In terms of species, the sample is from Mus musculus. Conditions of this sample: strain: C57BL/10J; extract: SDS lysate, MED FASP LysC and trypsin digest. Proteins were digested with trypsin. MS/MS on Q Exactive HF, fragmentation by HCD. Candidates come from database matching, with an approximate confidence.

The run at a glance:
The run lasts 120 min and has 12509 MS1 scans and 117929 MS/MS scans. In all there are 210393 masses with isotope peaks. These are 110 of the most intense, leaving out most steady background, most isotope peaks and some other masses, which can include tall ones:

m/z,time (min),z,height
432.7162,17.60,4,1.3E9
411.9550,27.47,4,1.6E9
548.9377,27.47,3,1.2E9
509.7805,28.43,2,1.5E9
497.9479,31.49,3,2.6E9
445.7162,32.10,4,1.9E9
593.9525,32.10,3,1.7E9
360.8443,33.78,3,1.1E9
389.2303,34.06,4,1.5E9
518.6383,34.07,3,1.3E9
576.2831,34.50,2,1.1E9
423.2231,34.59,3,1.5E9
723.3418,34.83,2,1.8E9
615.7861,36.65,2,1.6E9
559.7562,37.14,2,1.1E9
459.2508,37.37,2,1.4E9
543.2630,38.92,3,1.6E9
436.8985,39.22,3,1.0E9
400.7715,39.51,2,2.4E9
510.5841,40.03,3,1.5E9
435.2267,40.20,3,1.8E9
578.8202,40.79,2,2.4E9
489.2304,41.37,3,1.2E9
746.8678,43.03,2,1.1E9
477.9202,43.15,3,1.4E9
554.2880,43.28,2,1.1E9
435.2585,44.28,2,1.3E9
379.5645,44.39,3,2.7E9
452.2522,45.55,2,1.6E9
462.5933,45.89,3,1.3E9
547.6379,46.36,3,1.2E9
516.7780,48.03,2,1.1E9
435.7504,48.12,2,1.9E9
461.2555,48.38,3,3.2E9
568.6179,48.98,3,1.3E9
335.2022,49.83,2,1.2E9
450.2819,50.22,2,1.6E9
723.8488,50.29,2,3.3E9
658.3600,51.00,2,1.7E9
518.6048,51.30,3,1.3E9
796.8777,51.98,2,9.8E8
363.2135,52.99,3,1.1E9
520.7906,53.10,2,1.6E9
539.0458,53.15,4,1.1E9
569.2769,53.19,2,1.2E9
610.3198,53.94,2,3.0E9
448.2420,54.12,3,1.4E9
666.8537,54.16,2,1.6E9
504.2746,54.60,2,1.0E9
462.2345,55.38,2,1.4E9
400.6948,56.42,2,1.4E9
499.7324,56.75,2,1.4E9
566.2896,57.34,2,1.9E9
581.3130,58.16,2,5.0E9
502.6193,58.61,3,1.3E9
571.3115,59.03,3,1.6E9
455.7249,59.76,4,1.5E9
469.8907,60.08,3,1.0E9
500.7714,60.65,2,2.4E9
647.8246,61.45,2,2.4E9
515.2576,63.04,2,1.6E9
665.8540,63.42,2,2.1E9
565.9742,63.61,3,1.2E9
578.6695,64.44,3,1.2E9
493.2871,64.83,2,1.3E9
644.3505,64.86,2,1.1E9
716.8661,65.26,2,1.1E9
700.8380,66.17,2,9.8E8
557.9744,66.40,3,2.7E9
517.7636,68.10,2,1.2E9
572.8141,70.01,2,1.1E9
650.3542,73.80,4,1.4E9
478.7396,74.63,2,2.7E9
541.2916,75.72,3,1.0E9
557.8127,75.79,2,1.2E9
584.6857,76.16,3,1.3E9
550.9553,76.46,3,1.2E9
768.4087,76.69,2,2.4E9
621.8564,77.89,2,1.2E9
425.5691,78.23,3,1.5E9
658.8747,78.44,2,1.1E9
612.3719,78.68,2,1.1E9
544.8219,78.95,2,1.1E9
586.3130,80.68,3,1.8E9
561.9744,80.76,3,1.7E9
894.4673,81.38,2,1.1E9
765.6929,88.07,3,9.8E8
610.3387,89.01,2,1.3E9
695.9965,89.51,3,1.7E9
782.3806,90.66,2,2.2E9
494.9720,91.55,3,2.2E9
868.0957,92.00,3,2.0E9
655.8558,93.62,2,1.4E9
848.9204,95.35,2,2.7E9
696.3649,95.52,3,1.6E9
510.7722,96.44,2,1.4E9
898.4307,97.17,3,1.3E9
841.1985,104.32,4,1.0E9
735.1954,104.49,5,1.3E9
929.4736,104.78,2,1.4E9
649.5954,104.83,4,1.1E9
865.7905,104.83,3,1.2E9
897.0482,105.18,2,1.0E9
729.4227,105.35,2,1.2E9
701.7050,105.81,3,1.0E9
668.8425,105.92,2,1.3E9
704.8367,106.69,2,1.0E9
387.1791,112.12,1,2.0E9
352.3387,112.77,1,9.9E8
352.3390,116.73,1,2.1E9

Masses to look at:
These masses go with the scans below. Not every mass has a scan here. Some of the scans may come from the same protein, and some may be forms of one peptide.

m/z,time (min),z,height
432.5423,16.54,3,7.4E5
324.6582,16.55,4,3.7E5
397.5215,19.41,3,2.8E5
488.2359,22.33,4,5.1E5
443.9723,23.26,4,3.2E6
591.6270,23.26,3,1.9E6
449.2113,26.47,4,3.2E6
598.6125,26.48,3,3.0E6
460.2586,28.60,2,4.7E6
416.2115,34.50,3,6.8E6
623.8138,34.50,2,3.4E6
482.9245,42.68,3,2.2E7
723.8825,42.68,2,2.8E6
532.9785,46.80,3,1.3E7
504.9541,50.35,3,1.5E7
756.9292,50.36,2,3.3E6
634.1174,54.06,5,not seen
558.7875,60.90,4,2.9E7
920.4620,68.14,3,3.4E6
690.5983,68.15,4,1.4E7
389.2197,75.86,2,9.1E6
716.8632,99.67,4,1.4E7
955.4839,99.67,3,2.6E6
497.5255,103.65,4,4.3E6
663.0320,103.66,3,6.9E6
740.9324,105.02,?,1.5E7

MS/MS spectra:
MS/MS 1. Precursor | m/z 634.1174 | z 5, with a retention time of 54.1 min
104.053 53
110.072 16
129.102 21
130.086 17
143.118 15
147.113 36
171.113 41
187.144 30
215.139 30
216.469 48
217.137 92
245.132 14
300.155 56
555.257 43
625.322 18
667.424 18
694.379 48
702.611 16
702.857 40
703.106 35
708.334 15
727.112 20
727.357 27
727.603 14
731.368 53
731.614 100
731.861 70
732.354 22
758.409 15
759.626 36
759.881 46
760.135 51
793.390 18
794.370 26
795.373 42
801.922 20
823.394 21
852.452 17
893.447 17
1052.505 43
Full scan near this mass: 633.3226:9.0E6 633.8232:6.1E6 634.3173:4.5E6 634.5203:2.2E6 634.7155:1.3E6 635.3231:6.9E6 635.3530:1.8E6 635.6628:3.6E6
Sequence: MIDERQQELTHQEHRVMLVNSMNTVK - about even, 60% / another sequence or form - about even, 40%
Protein: Vinculin (Vcl, Q64727), if the peptide is right
Assignments:
immonium M: 104.053
immonium H: 110.072
y1-H2O: 129.102
y1-NH3: 130.086
y1: 147.113
a2: 217.137
b2: 245.132
y7: 793.390
y15++: 893.447

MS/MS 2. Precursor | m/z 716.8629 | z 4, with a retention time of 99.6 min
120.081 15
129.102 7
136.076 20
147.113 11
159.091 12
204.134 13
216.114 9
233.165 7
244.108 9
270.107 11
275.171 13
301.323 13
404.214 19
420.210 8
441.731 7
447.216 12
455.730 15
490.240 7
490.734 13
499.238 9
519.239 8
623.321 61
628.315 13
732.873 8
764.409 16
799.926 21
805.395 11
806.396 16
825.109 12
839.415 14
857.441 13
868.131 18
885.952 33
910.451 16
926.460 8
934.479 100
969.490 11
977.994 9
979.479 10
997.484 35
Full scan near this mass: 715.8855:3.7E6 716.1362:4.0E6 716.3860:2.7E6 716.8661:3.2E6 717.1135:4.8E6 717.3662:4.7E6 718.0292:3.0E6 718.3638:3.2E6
Sequence: GWLRDPNASPGDAGEQAIRQILDEAGK - almost certain, 99%
Protein: Vinculin (Vcl, Q64727)
Assignments:
y1-H2O: 129.102
y1: 147.113
immonium W: 159.091
y2: 204.134
a2: 216.114
b2: 244.108
int PGD: 270.107
y3: 275.171
y4: 404.214
b7++: 420.210
b8-NH3++: 447.216
b8++: 455.730
b9-H2O++: 490.240
b9-NH3++: 490.734
y5: 519.239
y18+++: 623.321
b5: 628.315
y14++: 764.409
y15++: 799.926
b7: 839.415
y16++: 857.441
y17++: 885.952
b8: 910.451
y18++: 934.479
a9: 969.490
y19++: 977.994
b9-H2O: 979.479
b9: 997.484

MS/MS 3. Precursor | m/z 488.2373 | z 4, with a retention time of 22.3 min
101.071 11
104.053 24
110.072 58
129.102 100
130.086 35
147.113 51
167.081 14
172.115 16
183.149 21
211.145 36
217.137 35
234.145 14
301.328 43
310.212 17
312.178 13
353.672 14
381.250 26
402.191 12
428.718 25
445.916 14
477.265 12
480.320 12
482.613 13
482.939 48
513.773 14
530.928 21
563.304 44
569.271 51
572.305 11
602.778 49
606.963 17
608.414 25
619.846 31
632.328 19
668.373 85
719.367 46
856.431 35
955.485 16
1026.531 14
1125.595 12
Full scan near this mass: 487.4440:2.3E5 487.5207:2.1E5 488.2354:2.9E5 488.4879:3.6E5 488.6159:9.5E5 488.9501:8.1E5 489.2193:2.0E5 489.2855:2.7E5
Sequence: MIDERQQELTHQEHR - about even, 45% / another sequence or form - about even, 55%
Protein: Vinculin (Vcl, Q64727), if the peptide is right
Assignments:
immonium Q: 101.071
immonium M: 104.053
immonium H: 110.072
a2: 217.137
y2: 312.178
y5++: 353.672
y12+++: 530.928
y4: 569.271
y14+++: 606.963
Further peaks fit a co-eluting peptide: KPLVAVHSNVSGQK, charge 3, m/z 488.62; its peaks: y1 147.113, b6 608.414, y7 719.367, y8 856.431, y10 1026.531, y11 1125.595

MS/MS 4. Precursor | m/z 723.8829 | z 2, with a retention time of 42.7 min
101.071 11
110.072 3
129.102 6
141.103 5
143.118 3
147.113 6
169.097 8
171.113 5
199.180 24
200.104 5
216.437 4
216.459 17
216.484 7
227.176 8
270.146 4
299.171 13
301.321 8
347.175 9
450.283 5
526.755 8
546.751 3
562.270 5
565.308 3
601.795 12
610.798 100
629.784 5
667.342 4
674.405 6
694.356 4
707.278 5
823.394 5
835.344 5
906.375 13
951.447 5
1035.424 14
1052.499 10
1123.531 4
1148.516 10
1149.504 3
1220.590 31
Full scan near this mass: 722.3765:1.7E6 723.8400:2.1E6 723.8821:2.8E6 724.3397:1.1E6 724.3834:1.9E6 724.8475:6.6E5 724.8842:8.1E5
Sequence: IIPATQEEDRFK - almost certain, 99%
Protein: MAGUK p55 subfamily member 3 (Mpp3, O88910)
Assignments:
immonium Q: 101.071
y1-H2O: 129.102
int PA-CO: 141.103
y1: 147.113
int PA: 169.097
a2: 199.180
b2: 227.176
int PAT: 270.146
y3: 450.283
y8++: 526.755
y9++: 562.270
y4: 565.308
y10-H2O++: 601.795
y10++: 610.798
y11++: 667.342
y5: 694.356
y6: 823.394
y7: 951.447
y8: 1052.499
y9: 1123.531
y10: 1220.590
Further peaks fit a co-eluting peptide: VAQLEAQCQEPCK, charge 2, m/z 723.84; its peaks: b2 171.113, b3 299.171, y3 347.175, y7 835.344, y8 906.375, y9 1035.424

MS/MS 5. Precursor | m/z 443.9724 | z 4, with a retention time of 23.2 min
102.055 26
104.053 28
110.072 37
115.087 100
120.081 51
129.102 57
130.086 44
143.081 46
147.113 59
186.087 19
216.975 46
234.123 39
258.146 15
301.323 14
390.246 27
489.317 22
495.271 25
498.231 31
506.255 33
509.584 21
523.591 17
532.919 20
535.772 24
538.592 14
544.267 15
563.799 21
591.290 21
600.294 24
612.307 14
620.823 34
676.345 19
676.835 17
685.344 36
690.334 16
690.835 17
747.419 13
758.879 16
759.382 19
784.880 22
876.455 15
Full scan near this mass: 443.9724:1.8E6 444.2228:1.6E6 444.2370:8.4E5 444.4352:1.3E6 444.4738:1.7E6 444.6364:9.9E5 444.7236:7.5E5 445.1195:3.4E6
Sequence: AANFENHSGRLGATAEK - highly likely, 90%
Protein: Vinculin (Vcl, Q64727)
Assignments:
immonium E: 102.055
immonium H: 110.072
a2: 115.087
immonium F: 120.081
y1-H2O: 129.102
y1-NH3: 130.086
b2: 143.081
y1: 147.113
int AN: 186.087
y2-H2O: 258.146
y10++: 495.271
y14+++: 506.255
y15+++: 544.267
y11++: 563.799
y12-NH3++: 612.307
y12++: 620.823
y13-H2O++: 676.345
y13-NH3++: 676.835
y13++: 685.344
y14++: 758.879
y14++ iso1: 759.382

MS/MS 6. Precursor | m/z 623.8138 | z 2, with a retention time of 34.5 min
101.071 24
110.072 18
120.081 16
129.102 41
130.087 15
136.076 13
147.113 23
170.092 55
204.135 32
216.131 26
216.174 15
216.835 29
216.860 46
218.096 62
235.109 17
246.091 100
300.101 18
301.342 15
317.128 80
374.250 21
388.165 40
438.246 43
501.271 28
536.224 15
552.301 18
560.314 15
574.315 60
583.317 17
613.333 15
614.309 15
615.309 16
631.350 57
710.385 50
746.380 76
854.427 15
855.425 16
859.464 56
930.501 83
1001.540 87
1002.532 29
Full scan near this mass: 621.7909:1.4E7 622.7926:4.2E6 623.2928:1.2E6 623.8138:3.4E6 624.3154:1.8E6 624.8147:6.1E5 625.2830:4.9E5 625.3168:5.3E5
Sequence: NMAALDAADRAK - almost certain, 99%
Protein: CDP-diacylglycerol--inositol 3-phosphatidyltransferase (Cdipt, Q8VDP6)
Assignments:
y1-H2O: 129.102
y1-NH3: 130.087
y1: 147.113
a2: 218.096
b2: 246.091
b3-NH3: 300.101
b3: 317.128
y3: 374.250
b4: 388.165
y10++: 501.271
y5: 560.314
y6: 631.350
y7: 746.380
y8: 859.464
y9: 930.501
y10: 1001.540

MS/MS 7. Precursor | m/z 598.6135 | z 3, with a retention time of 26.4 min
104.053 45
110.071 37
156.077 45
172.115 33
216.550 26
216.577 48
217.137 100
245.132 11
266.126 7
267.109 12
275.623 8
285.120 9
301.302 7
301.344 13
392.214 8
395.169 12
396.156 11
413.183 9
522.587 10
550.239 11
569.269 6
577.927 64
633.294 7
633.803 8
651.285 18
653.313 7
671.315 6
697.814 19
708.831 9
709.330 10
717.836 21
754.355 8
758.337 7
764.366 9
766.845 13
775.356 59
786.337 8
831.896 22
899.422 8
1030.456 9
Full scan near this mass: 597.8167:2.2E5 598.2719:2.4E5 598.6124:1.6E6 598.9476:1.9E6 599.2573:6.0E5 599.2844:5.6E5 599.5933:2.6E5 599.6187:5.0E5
Sequence: MIDERQQELTHQEH - almost certain, 99%
Protein: Vinculin (Vcl, Q64727)
Assignments:
immonium M: 104.053
immonium H: 110.071
y1: 156.077
a2: 217.137
b2: 245.132
int HQ: 266.126
y2-H2O: 267.109
y4++: 275.623
y2: 285.120
y3-H2O: 395.169
y3-NH3: 396.156
y3: 413.183
y4: 550.239
y5: 651.285
y10++: 653.313
y11-H2O++: 708.831
y11-NH3++: 709.330
y11++: 717.836
y6: 764.366
y12-NH3++: 766.845
y12++: 775.356
y13++: 831.896
b8: 1030.456

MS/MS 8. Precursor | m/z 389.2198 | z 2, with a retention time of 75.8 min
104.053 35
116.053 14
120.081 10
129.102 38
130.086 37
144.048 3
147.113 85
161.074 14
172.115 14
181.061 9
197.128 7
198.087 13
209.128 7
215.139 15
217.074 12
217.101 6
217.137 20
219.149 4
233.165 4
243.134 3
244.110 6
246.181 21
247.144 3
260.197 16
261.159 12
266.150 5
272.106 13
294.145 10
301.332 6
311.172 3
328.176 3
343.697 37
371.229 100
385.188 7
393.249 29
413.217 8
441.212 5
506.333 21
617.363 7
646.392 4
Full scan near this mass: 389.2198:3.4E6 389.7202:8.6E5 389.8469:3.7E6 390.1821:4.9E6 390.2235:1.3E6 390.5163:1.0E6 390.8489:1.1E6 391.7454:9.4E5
Sequence: none found

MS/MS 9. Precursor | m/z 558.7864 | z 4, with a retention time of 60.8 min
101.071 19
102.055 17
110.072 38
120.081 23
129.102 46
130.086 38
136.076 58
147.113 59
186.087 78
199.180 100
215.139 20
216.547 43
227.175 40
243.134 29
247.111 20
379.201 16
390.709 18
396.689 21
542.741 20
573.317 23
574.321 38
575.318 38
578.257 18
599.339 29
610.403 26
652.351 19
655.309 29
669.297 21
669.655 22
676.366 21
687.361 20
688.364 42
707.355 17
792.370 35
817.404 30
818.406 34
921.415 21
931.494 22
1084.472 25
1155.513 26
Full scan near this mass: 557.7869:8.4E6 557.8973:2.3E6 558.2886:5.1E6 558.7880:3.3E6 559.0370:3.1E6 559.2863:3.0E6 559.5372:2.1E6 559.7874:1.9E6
Sequence: ILLRNPGNQAAYEHFETMK - almost certain, 99%
Protein: Vinculin (Vcl, Q64727)
Assignments:
immonium Q: 101.071
immonium E: 102.055
immonium H: 110.072
immonium F: 120.081
y1-H2O: 129.102
y1-NH3: 130.086
immonium Y: 136.076
y1: 147.113
a2: 199.180
b2: 227.175
y3: 379.201
y6++: 396.689
y8++: 542.741
y9++: 578.257
b5: 610.403
y5: 655.309
y11-NH3++: 669.297
y6: 792.370
y7: 921.415
y8: 1084.472
y9: 1155.513

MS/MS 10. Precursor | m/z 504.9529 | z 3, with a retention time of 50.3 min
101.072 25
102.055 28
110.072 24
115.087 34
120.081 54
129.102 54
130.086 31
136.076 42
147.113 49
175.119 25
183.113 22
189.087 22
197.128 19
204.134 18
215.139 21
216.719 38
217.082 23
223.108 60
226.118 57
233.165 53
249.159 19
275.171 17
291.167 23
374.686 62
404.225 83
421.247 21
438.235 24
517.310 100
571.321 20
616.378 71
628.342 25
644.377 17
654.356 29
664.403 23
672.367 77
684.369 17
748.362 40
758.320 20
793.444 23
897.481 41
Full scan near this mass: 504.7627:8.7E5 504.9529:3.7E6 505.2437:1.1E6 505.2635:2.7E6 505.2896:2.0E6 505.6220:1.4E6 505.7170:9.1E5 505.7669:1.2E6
Sequence: TARELTPQVISAAR - highly likely, 90%
Protein: Vinculin (Vcl, Q64727)
Assignments:
immonium Q: 101.072
immonium E: 102.055
y1: 175.119
y4: 404.225
y8++: 421.247
y5: 517.310
b5: 571.321
y6: 616.378
a6: 644.377
b6-H2O: 654.356
b6: 672.367
b8: 897.481

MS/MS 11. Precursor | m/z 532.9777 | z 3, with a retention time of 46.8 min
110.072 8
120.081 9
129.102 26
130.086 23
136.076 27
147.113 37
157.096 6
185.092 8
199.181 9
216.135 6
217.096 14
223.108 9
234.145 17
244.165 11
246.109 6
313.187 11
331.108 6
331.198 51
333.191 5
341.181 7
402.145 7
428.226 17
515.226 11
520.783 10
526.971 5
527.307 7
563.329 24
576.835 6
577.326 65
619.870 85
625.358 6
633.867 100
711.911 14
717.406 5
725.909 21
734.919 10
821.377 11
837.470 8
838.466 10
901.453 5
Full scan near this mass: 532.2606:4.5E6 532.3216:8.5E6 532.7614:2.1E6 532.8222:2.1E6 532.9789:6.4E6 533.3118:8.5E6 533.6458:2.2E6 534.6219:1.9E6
Sequence: RVGDTNLRAGLIPSK - highly likely, 90%
Protein: MAGUK p55 subfamily member 3 (Mpp3, O88910)
Assignments:
b2-NH3++: 120.081
y1-H2O: 129.102
y1-NH3: 130.086
y1: 147.113
y3-H2O++: 157.096
int PS: 185.092
y2-H2O: 216.135
y2: 234.145
y3-H2O: 313.187
y3: 331.198
b4: 428.226
b10++: 520.783
p-H2O+++: 526.971
p-NH3+++: 527.307
y11-NH3++: 576.835
b11++: 577.326
b12-NH3++: 625.358
b12++: 633.867
y14-H2O++: 711.911
b14++: 725.909

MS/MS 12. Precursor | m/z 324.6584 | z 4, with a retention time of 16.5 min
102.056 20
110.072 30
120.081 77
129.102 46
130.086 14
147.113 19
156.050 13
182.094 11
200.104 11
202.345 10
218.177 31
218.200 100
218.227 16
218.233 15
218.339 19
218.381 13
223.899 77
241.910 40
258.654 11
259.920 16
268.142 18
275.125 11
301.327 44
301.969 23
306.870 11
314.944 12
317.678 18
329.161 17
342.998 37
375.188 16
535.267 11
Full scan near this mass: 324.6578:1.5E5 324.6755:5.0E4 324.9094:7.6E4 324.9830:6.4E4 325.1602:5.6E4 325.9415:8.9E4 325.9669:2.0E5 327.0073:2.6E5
Sequence: QAFEADVHHNK - almost certain, 99%
Protein: MAGUK p55 subfamily member 3 (Mpp3, O88910)
Assignments:
immonium E: 102.056
immonium H: 110.072
immonium F: 120.081
y1-H2O: 129.102
y1-NH3: 130.086
y1: 147.113
b2-H2O: 182.094
b2: 200.104
y4++: 268.142
y5++: 317.678
b3-H2O: 329.161
y6++: 375.188
y4: 535.267

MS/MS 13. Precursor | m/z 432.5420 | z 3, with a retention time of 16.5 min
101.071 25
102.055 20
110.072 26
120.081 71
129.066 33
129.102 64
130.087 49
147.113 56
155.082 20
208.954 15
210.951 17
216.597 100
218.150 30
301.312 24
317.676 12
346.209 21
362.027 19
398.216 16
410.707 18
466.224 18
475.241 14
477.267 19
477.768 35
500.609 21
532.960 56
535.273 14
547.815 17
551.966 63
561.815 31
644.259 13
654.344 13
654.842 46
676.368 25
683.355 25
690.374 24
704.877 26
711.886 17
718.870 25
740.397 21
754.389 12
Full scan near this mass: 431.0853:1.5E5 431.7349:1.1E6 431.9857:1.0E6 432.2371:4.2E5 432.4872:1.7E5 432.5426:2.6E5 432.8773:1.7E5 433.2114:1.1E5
The same neutral mass as scan 12, in a different charge state and at about the same time. Shared peaks include scan 12's y1, y4 and y5++.
Sequence: QAFEADVHHNK - almost certain, 99%
Protein: MAGUK p55 subfamily member 3 (Mpp3, O88910)
Assignments:
a1: 101.071
immonium E: 102.055
immonium H: 110.072
immonium F: 120.081
y1-H2O: 129.102
y1-NH3: 130.087
y1: 147.113
y5++: 317.676
y3: 398.216
y7++: 410.707
y8-H2O++: 466.224
y4: 535.273
b6-H2O: 644.259

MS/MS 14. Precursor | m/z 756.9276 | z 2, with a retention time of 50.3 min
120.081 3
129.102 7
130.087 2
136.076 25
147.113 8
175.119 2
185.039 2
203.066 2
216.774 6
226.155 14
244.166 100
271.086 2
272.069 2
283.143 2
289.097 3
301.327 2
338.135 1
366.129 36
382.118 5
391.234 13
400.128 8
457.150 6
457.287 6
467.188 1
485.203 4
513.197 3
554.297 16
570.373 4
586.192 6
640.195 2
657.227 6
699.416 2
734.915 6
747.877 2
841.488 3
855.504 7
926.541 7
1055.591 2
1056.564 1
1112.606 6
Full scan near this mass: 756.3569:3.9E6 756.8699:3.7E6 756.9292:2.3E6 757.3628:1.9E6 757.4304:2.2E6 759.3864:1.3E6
Sequence: TARELTPQVISAAR - about even, 60% / another sequence or form - about even, 40%
Protein: Vinculin (Vcl, Q64727), if the peptide is right
Assignments:
y1: 175.119
b5-NH3: 554.297
y8: 841.488

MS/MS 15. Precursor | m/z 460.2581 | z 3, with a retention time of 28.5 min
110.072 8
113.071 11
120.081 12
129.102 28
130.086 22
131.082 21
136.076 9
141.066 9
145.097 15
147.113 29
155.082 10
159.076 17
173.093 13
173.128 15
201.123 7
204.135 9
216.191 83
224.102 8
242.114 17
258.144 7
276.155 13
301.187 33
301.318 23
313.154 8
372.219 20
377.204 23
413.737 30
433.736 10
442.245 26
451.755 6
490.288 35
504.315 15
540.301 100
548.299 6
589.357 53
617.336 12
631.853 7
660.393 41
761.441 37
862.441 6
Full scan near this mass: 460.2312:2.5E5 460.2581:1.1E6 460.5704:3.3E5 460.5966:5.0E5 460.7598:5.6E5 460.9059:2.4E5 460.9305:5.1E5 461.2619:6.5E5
Sequence: unknown
Several fragments fit a peptide of similar m/z: GTTAVLTEK, charge 2, m/z 460.26; its peaks: y1 147.113, b2 159.076, y2 276.155, y3 377.204, y4 490.288, y5 589.357, y6 660.393, y7 761.441

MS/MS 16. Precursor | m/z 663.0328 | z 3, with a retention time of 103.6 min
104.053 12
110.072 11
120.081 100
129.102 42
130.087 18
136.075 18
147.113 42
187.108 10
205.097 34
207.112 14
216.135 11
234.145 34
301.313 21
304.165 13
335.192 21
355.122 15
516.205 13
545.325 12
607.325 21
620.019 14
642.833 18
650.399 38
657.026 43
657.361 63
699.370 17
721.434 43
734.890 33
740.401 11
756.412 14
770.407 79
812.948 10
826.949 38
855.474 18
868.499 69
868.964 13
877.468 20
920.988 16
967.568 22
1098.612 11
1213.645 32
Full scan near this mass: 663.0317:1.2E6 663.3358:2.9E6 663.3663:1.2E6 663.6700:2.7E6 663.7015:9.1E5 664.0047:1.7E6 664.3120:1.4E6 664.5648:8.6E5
Sequence: ERDDILRSLGEIAALTSK - highly likely, 90%
Protein: Vinculin (Vcl, Q64727)
Assignments:
y1-H2O: 129.102
y1-NH3: 130.087
y1: 147.113
y2-H2O: 216.135
y2: 234.145
y3: 335.192
b4: 516.205
y17+++: 620.019
b11++: 642.833
p-H2O+++: 657.026
p-NH3+++: 657.361
b12++: 699.370
b13++: 734.890
b14++: 770.407
b15++: 826.949
b16-NH3++: 868.964
b16++: 877.468
b17++: 920.988
Further peaks fit a co-eluting peptide: FGVEQDVDMVFASFIRK, charge 3, m/z 663.34; its peaks: b2 205.097, b3 304.165, y5 650.399, y6 721.434, y7 868.499, y8 967.568, y9 1098.612, y10 1213.645

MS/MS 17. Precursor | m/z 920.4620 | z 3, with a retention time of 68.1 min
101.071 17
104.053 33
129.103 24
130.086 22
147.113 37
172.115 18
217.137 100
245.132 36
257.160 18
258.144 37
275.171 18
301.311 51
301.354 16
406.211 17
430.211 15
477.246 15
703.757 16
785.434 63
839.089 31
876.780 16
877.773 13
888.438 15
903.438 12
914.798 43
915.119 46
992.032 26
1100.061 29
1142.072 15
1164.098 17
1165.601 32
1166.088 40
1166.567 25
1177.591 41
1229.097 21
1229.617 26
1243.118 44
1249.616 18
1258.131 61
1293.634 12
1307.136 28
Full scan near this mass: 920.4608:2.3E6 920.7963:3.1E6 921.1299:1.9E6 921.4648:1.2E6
Sequence: MLGQMTDQVADLRARGQGASPVAMQK - highly likely, 90%
Protein: Vinculin (Vcl, Q64727)
Assignments:
immonium Q: 101.071
immonium M: 104.053
y1-H2O: 129.103
y1-NH3: 130.086
y1: 147.113
a2: 217.137
b2: 245.132
y2-H2O: 257.160
y2-NH3: 258.144
y2: 275.171
y3: 406.211
b4: 430.211
y4: 477.246
y15++: 785.434
y24+++: 839.089
y25+++: 876.780
p-NH3+++: 914.798
y19++: 992.032
y21++: 1100.061
b22++: 1142.072
y22++: 1165.601
b23++: 1177.591
y23++: 1229.617
b24++: 1243.118
y24-NH3++: 1249.616
y24++: 1258.131
b25++: 1307.136

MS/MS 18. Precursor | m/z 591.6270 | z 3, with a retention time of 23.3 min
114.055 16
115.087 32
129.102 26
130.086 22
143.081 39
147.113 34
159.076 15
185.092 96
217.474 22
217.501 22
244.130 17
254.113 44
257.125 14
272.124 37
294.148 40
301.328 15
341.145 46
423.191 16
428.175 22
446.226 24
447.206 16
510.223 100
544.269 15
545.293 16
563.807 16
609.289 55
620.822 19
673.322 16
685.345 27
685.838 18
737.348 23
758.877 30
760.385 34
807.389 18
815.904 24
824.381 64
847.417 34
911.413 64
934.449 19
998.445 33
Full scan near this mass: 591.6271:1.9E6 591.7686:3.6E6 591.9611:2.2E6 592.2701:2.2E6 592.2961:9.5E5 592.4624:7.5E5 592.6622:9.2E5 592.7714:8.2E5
The same neutral mass as scan 5, at another charge and at about the same time. The peaks in common include scan 5's b2, y1, y11++, y12++, y13++, y14++ and y15+++.
Sequence: AANFENHSGRLGATAEK - highly likely, 90%
Protein: Vinculin (Vcl, Q64727)
Assignments:
a2: 115.087
y1-H2O: 129.102
y1-NH3: 130.086
b2: 143.081
y1: 147.113
int ATA: 244.130
b3: 257.125
y15+++: 544.269
y11++: 563.807
y12++: 620.822
y13++: 685.345
y14++: 758.877
y15-NH3++: 807.389
y15++: 815.904

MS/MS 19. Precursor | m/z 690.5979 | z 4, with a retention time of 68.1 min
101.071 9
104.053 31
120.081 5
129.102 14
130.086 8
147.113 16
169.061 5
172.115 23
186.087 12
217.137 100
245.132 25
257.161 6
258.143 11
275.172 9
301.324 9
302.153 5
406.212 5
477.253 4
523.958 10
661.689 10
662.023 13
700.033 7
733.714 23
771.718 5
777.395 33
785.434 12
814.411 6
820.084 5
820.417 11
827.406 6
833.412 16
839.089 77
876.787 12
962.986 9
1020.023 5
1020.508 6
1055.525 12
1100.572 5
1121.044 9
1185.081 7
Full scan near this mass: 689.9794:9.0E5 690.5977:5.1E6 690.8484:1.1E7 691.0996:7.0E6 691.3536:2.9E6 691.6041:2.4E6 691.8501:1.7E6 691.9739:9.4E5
Same neutral mass as scan 17, at another charge and at about the same time. Recurring here: scan 17's b2, y1, y2, y3, y4, y15++, y24+++ and y25+++.
Sequence: MLGQMTDQVADLRARGQGASPVAMQK - highly likely, 90%
Protein: Vinculin (Vcl, Q64727)
Assignments:
immonium Q: 101.071
immonium M: 104.053
y1-H2O: 129.102
y1-NH3: 130.086
y1: 147.113
int GQ: 186.087
a2: 217.137
b2: 245.132
y2-H2O: 257.161
y2-NH3: 258.143
y2: 275.172
b3: 302.153
y3: 406.212
y4: 477.253
y15+++: 523.958
y19+++: 661.689
y19+++ iso1: 662.023
y20+++: 700.033
y21+++: 733.714
y22+++: 777.395
y15++: 785.434
y8-NH3: 814.411
y23+++: 820.084
y23+++ iso1: 820.417
y24+++: 839.089
y25+++: 876.787
y11-H2O: 1055.525

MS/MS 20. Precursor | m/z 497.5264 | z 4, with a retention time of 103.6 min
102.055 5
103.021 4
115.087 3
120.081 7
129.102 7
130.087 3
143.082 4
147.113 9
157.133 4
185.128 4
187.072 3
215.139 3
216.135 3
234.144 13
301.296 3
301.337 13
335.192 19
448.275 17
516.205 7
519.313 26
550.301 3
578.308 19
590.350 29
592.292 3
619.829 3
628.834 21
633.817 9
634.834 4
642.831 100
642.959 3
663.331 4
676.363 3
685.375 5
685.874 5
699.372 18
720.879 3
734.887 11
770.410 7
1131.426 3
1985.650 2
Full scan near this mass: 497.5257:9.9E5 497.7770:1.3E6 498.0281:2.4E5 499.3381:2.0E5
Same neutral mass as scan 16, in a different charge state and at about the same time. Recurring here: that scan's b4, b11++, b12++, b13++, b14++, y1, y2 and y3.
Sequence: ERDDILRSLGEIAALTSK - almost certain, 99%
Protein: Vinculin (Vcl, Q64727)
Assignments:
a1: 102.055
int AA-CO: 115.087
y1-H2O: 129.102
y1-NH3: 130.087
int AA: 143.082
y1: 147.113
int IA-CO: 157.133
int IA: 185.128
int GE: 187.072
int LT: 215.139
y2-H2O: 216.135
y2: 234.144
y3: 335.192
y4: 448.275
b4: 516.205
y5: 519.313
b10++: 578.308
y6: 590.350
b11++: 642.831
b12++: 699.372
b13++: 734.887
b14++: 770.410

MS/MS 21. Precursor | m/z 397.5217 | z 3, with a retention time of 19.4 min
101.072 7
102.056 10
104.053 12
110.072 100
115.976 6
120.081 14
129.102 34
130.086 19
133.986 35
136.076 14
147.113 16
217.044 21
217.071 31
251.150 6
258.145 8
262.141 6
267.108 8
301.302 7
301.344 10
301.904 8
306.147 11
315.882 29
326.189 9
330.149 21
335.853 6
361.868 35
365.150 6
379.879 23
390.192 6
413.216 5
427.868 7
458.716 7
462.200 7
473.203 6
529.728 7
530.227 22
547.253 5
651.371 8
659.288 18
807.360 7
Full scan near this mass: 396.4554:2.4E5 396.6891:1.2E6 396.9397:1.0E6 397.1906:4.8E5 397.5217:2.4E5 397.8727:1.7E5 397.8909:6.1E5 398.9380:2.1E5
Sequence: KPPYDQPCDK - highly likely, 90%
Protein: MAGUK p55 subfamily member 3 (Mpp3, O88910)
Assignments:
immonium Q: 101.072
y1-H2O: 129.102
y1-NH3: 130.086
immonium Y: 136.076
y1: 147.113
y2: 262.141
y3: 365.150
y4: 462.200

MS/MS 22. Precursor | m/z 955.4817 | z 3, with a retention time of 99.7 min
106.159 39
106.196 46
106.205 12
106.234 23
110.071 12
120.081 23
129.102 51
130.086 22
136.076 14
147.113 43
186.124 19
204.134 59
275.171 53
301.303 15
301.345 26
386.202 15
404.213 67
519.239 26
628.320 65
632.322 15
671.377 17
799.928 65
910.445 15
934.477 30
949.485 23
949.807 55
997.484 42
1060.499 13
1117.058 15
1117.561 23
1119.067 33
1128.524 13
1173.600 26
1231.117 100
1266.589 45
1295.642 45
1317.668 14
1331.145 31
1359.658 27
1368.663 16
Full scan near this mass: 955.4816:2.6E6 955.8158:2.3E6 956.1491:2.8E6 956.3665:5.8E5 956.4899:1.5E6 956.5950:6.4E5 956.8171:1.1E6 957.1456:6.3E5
Same neutral mass as scan 2, in a different charge state and at about the same time. Shared peaks include scan 2's b9, y1, y2, y3, y4, y5, y15++ and y18++.
Sequence: GWLRDPNASPGDAGEQAIRQILDEAGK - highly likely, 90%
Protein: Vinculin (Vcl, Q64727)
Assignments:
y1-H2O: 129.102
y1-NH3: 130.086
y1: 147.113
y2-H2O: 186.124
y2: 204.134
y3: 275.171
y4-H2O: 386.202
y4: 404.213
y5: 519.239
b5: 628.320
y6: 632.322
y12++: 671.377
y15++: 799.928
b8: 910.445
y18++: 934.477
p-H2O+++: 949.485
p-NH3+++: 949.807
b9: 997.484
b21++: 1117.058
b21++ iso1: 1117.561
y22++: 1119.067
b22++: 1173.600
b23++: 1231.117
b12: 1266.589
b24++: 1295.642
b25++: 1331.145
b26++: 1359.658

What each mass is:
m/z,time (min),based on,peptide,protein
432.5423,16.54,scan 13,QAFEADVHHNK,Mpp3
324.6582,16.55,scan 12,QAFEADVHHNK,Mpp3
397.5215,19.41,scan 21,KPPYDQPCDK,Mpp3
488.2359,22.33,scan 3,MIDERQQELTHQEHR (only a guess),"Vcl, if the peptide is right"
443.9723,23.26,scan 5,AANFENHSGRLGATAEK,Vcl
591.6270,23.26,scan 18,AANFENHSGRLGATAEK,Vcl
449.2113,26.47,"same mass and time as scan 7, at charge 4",MIDERQQELTHQEH,Vcl
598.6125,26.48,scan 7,MIDERQQELTHQEH,Vcl
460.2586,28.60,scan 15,unknown,-
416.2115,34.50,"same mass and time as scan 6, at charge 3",NMAALDAADRAK,Cdipt
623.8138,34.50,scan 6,NMAALDAADRAK,Cdipt
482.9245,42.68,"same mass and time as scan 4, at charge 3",IIPATQEEDRFK,Mpp3
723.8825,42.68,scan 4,IIPATQEEDRFK,Mpp3
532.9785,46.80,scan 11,RVGDTNLRAGLIPSK,Mpp3
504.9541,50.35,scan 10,TARELTPQVISAAR,Vcl
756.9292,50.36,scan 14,TARELTPQVISAAR (uncertain),"Vcl, if the peptide is right"
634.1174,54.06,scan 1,MIDERQQELTHQEHRVMLVNSMNTVK (uncertain),"Vcl, if the peptide is right"
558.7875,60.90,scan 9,ILLRNPGNQAAYEHFETMK,Vcl
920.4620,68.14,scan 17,MLGQMTDQVADLRARGQGASPVAMQK,Vcl
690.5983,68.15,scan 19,MLGQMTDQVADLRARGQGASPVAMQK,Vcl
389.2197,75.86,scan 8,unknown,-
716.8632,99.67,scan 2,GWLRDPNASPGDAGEQAIRQILDEAGK,Vcl
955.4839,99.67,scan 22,GWLRDPNASPGDAGEQAIRQILDEAGK,Vcl
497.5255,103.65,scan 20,ERDDILRSLGEIAALTSK,Vcl
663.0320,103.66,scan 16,ERDDILRSLGEIAALTSK,Vcl
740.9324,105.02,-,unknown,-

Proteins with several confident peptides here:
- Scans 2, 5, 7, 9, 10, 16, 17, 18, 19, 20 and 22: 7 peptides of Vinculin (Vcl, Q64727). These scans cover residues 174-187, 282-308, 327-352, 427-444, 630-646 and 667-699 of its 1066 residues. Scans 1, 3 and 14 may belong here too.
- Scans 4, 11, 12, 13 and 21: 4 peptides of MAGUK p55 subfamily member 3 (Mpp3, O88910). These scans cover residues 214-225, 275-289, 313-322 and 440-450 of its 568 residues.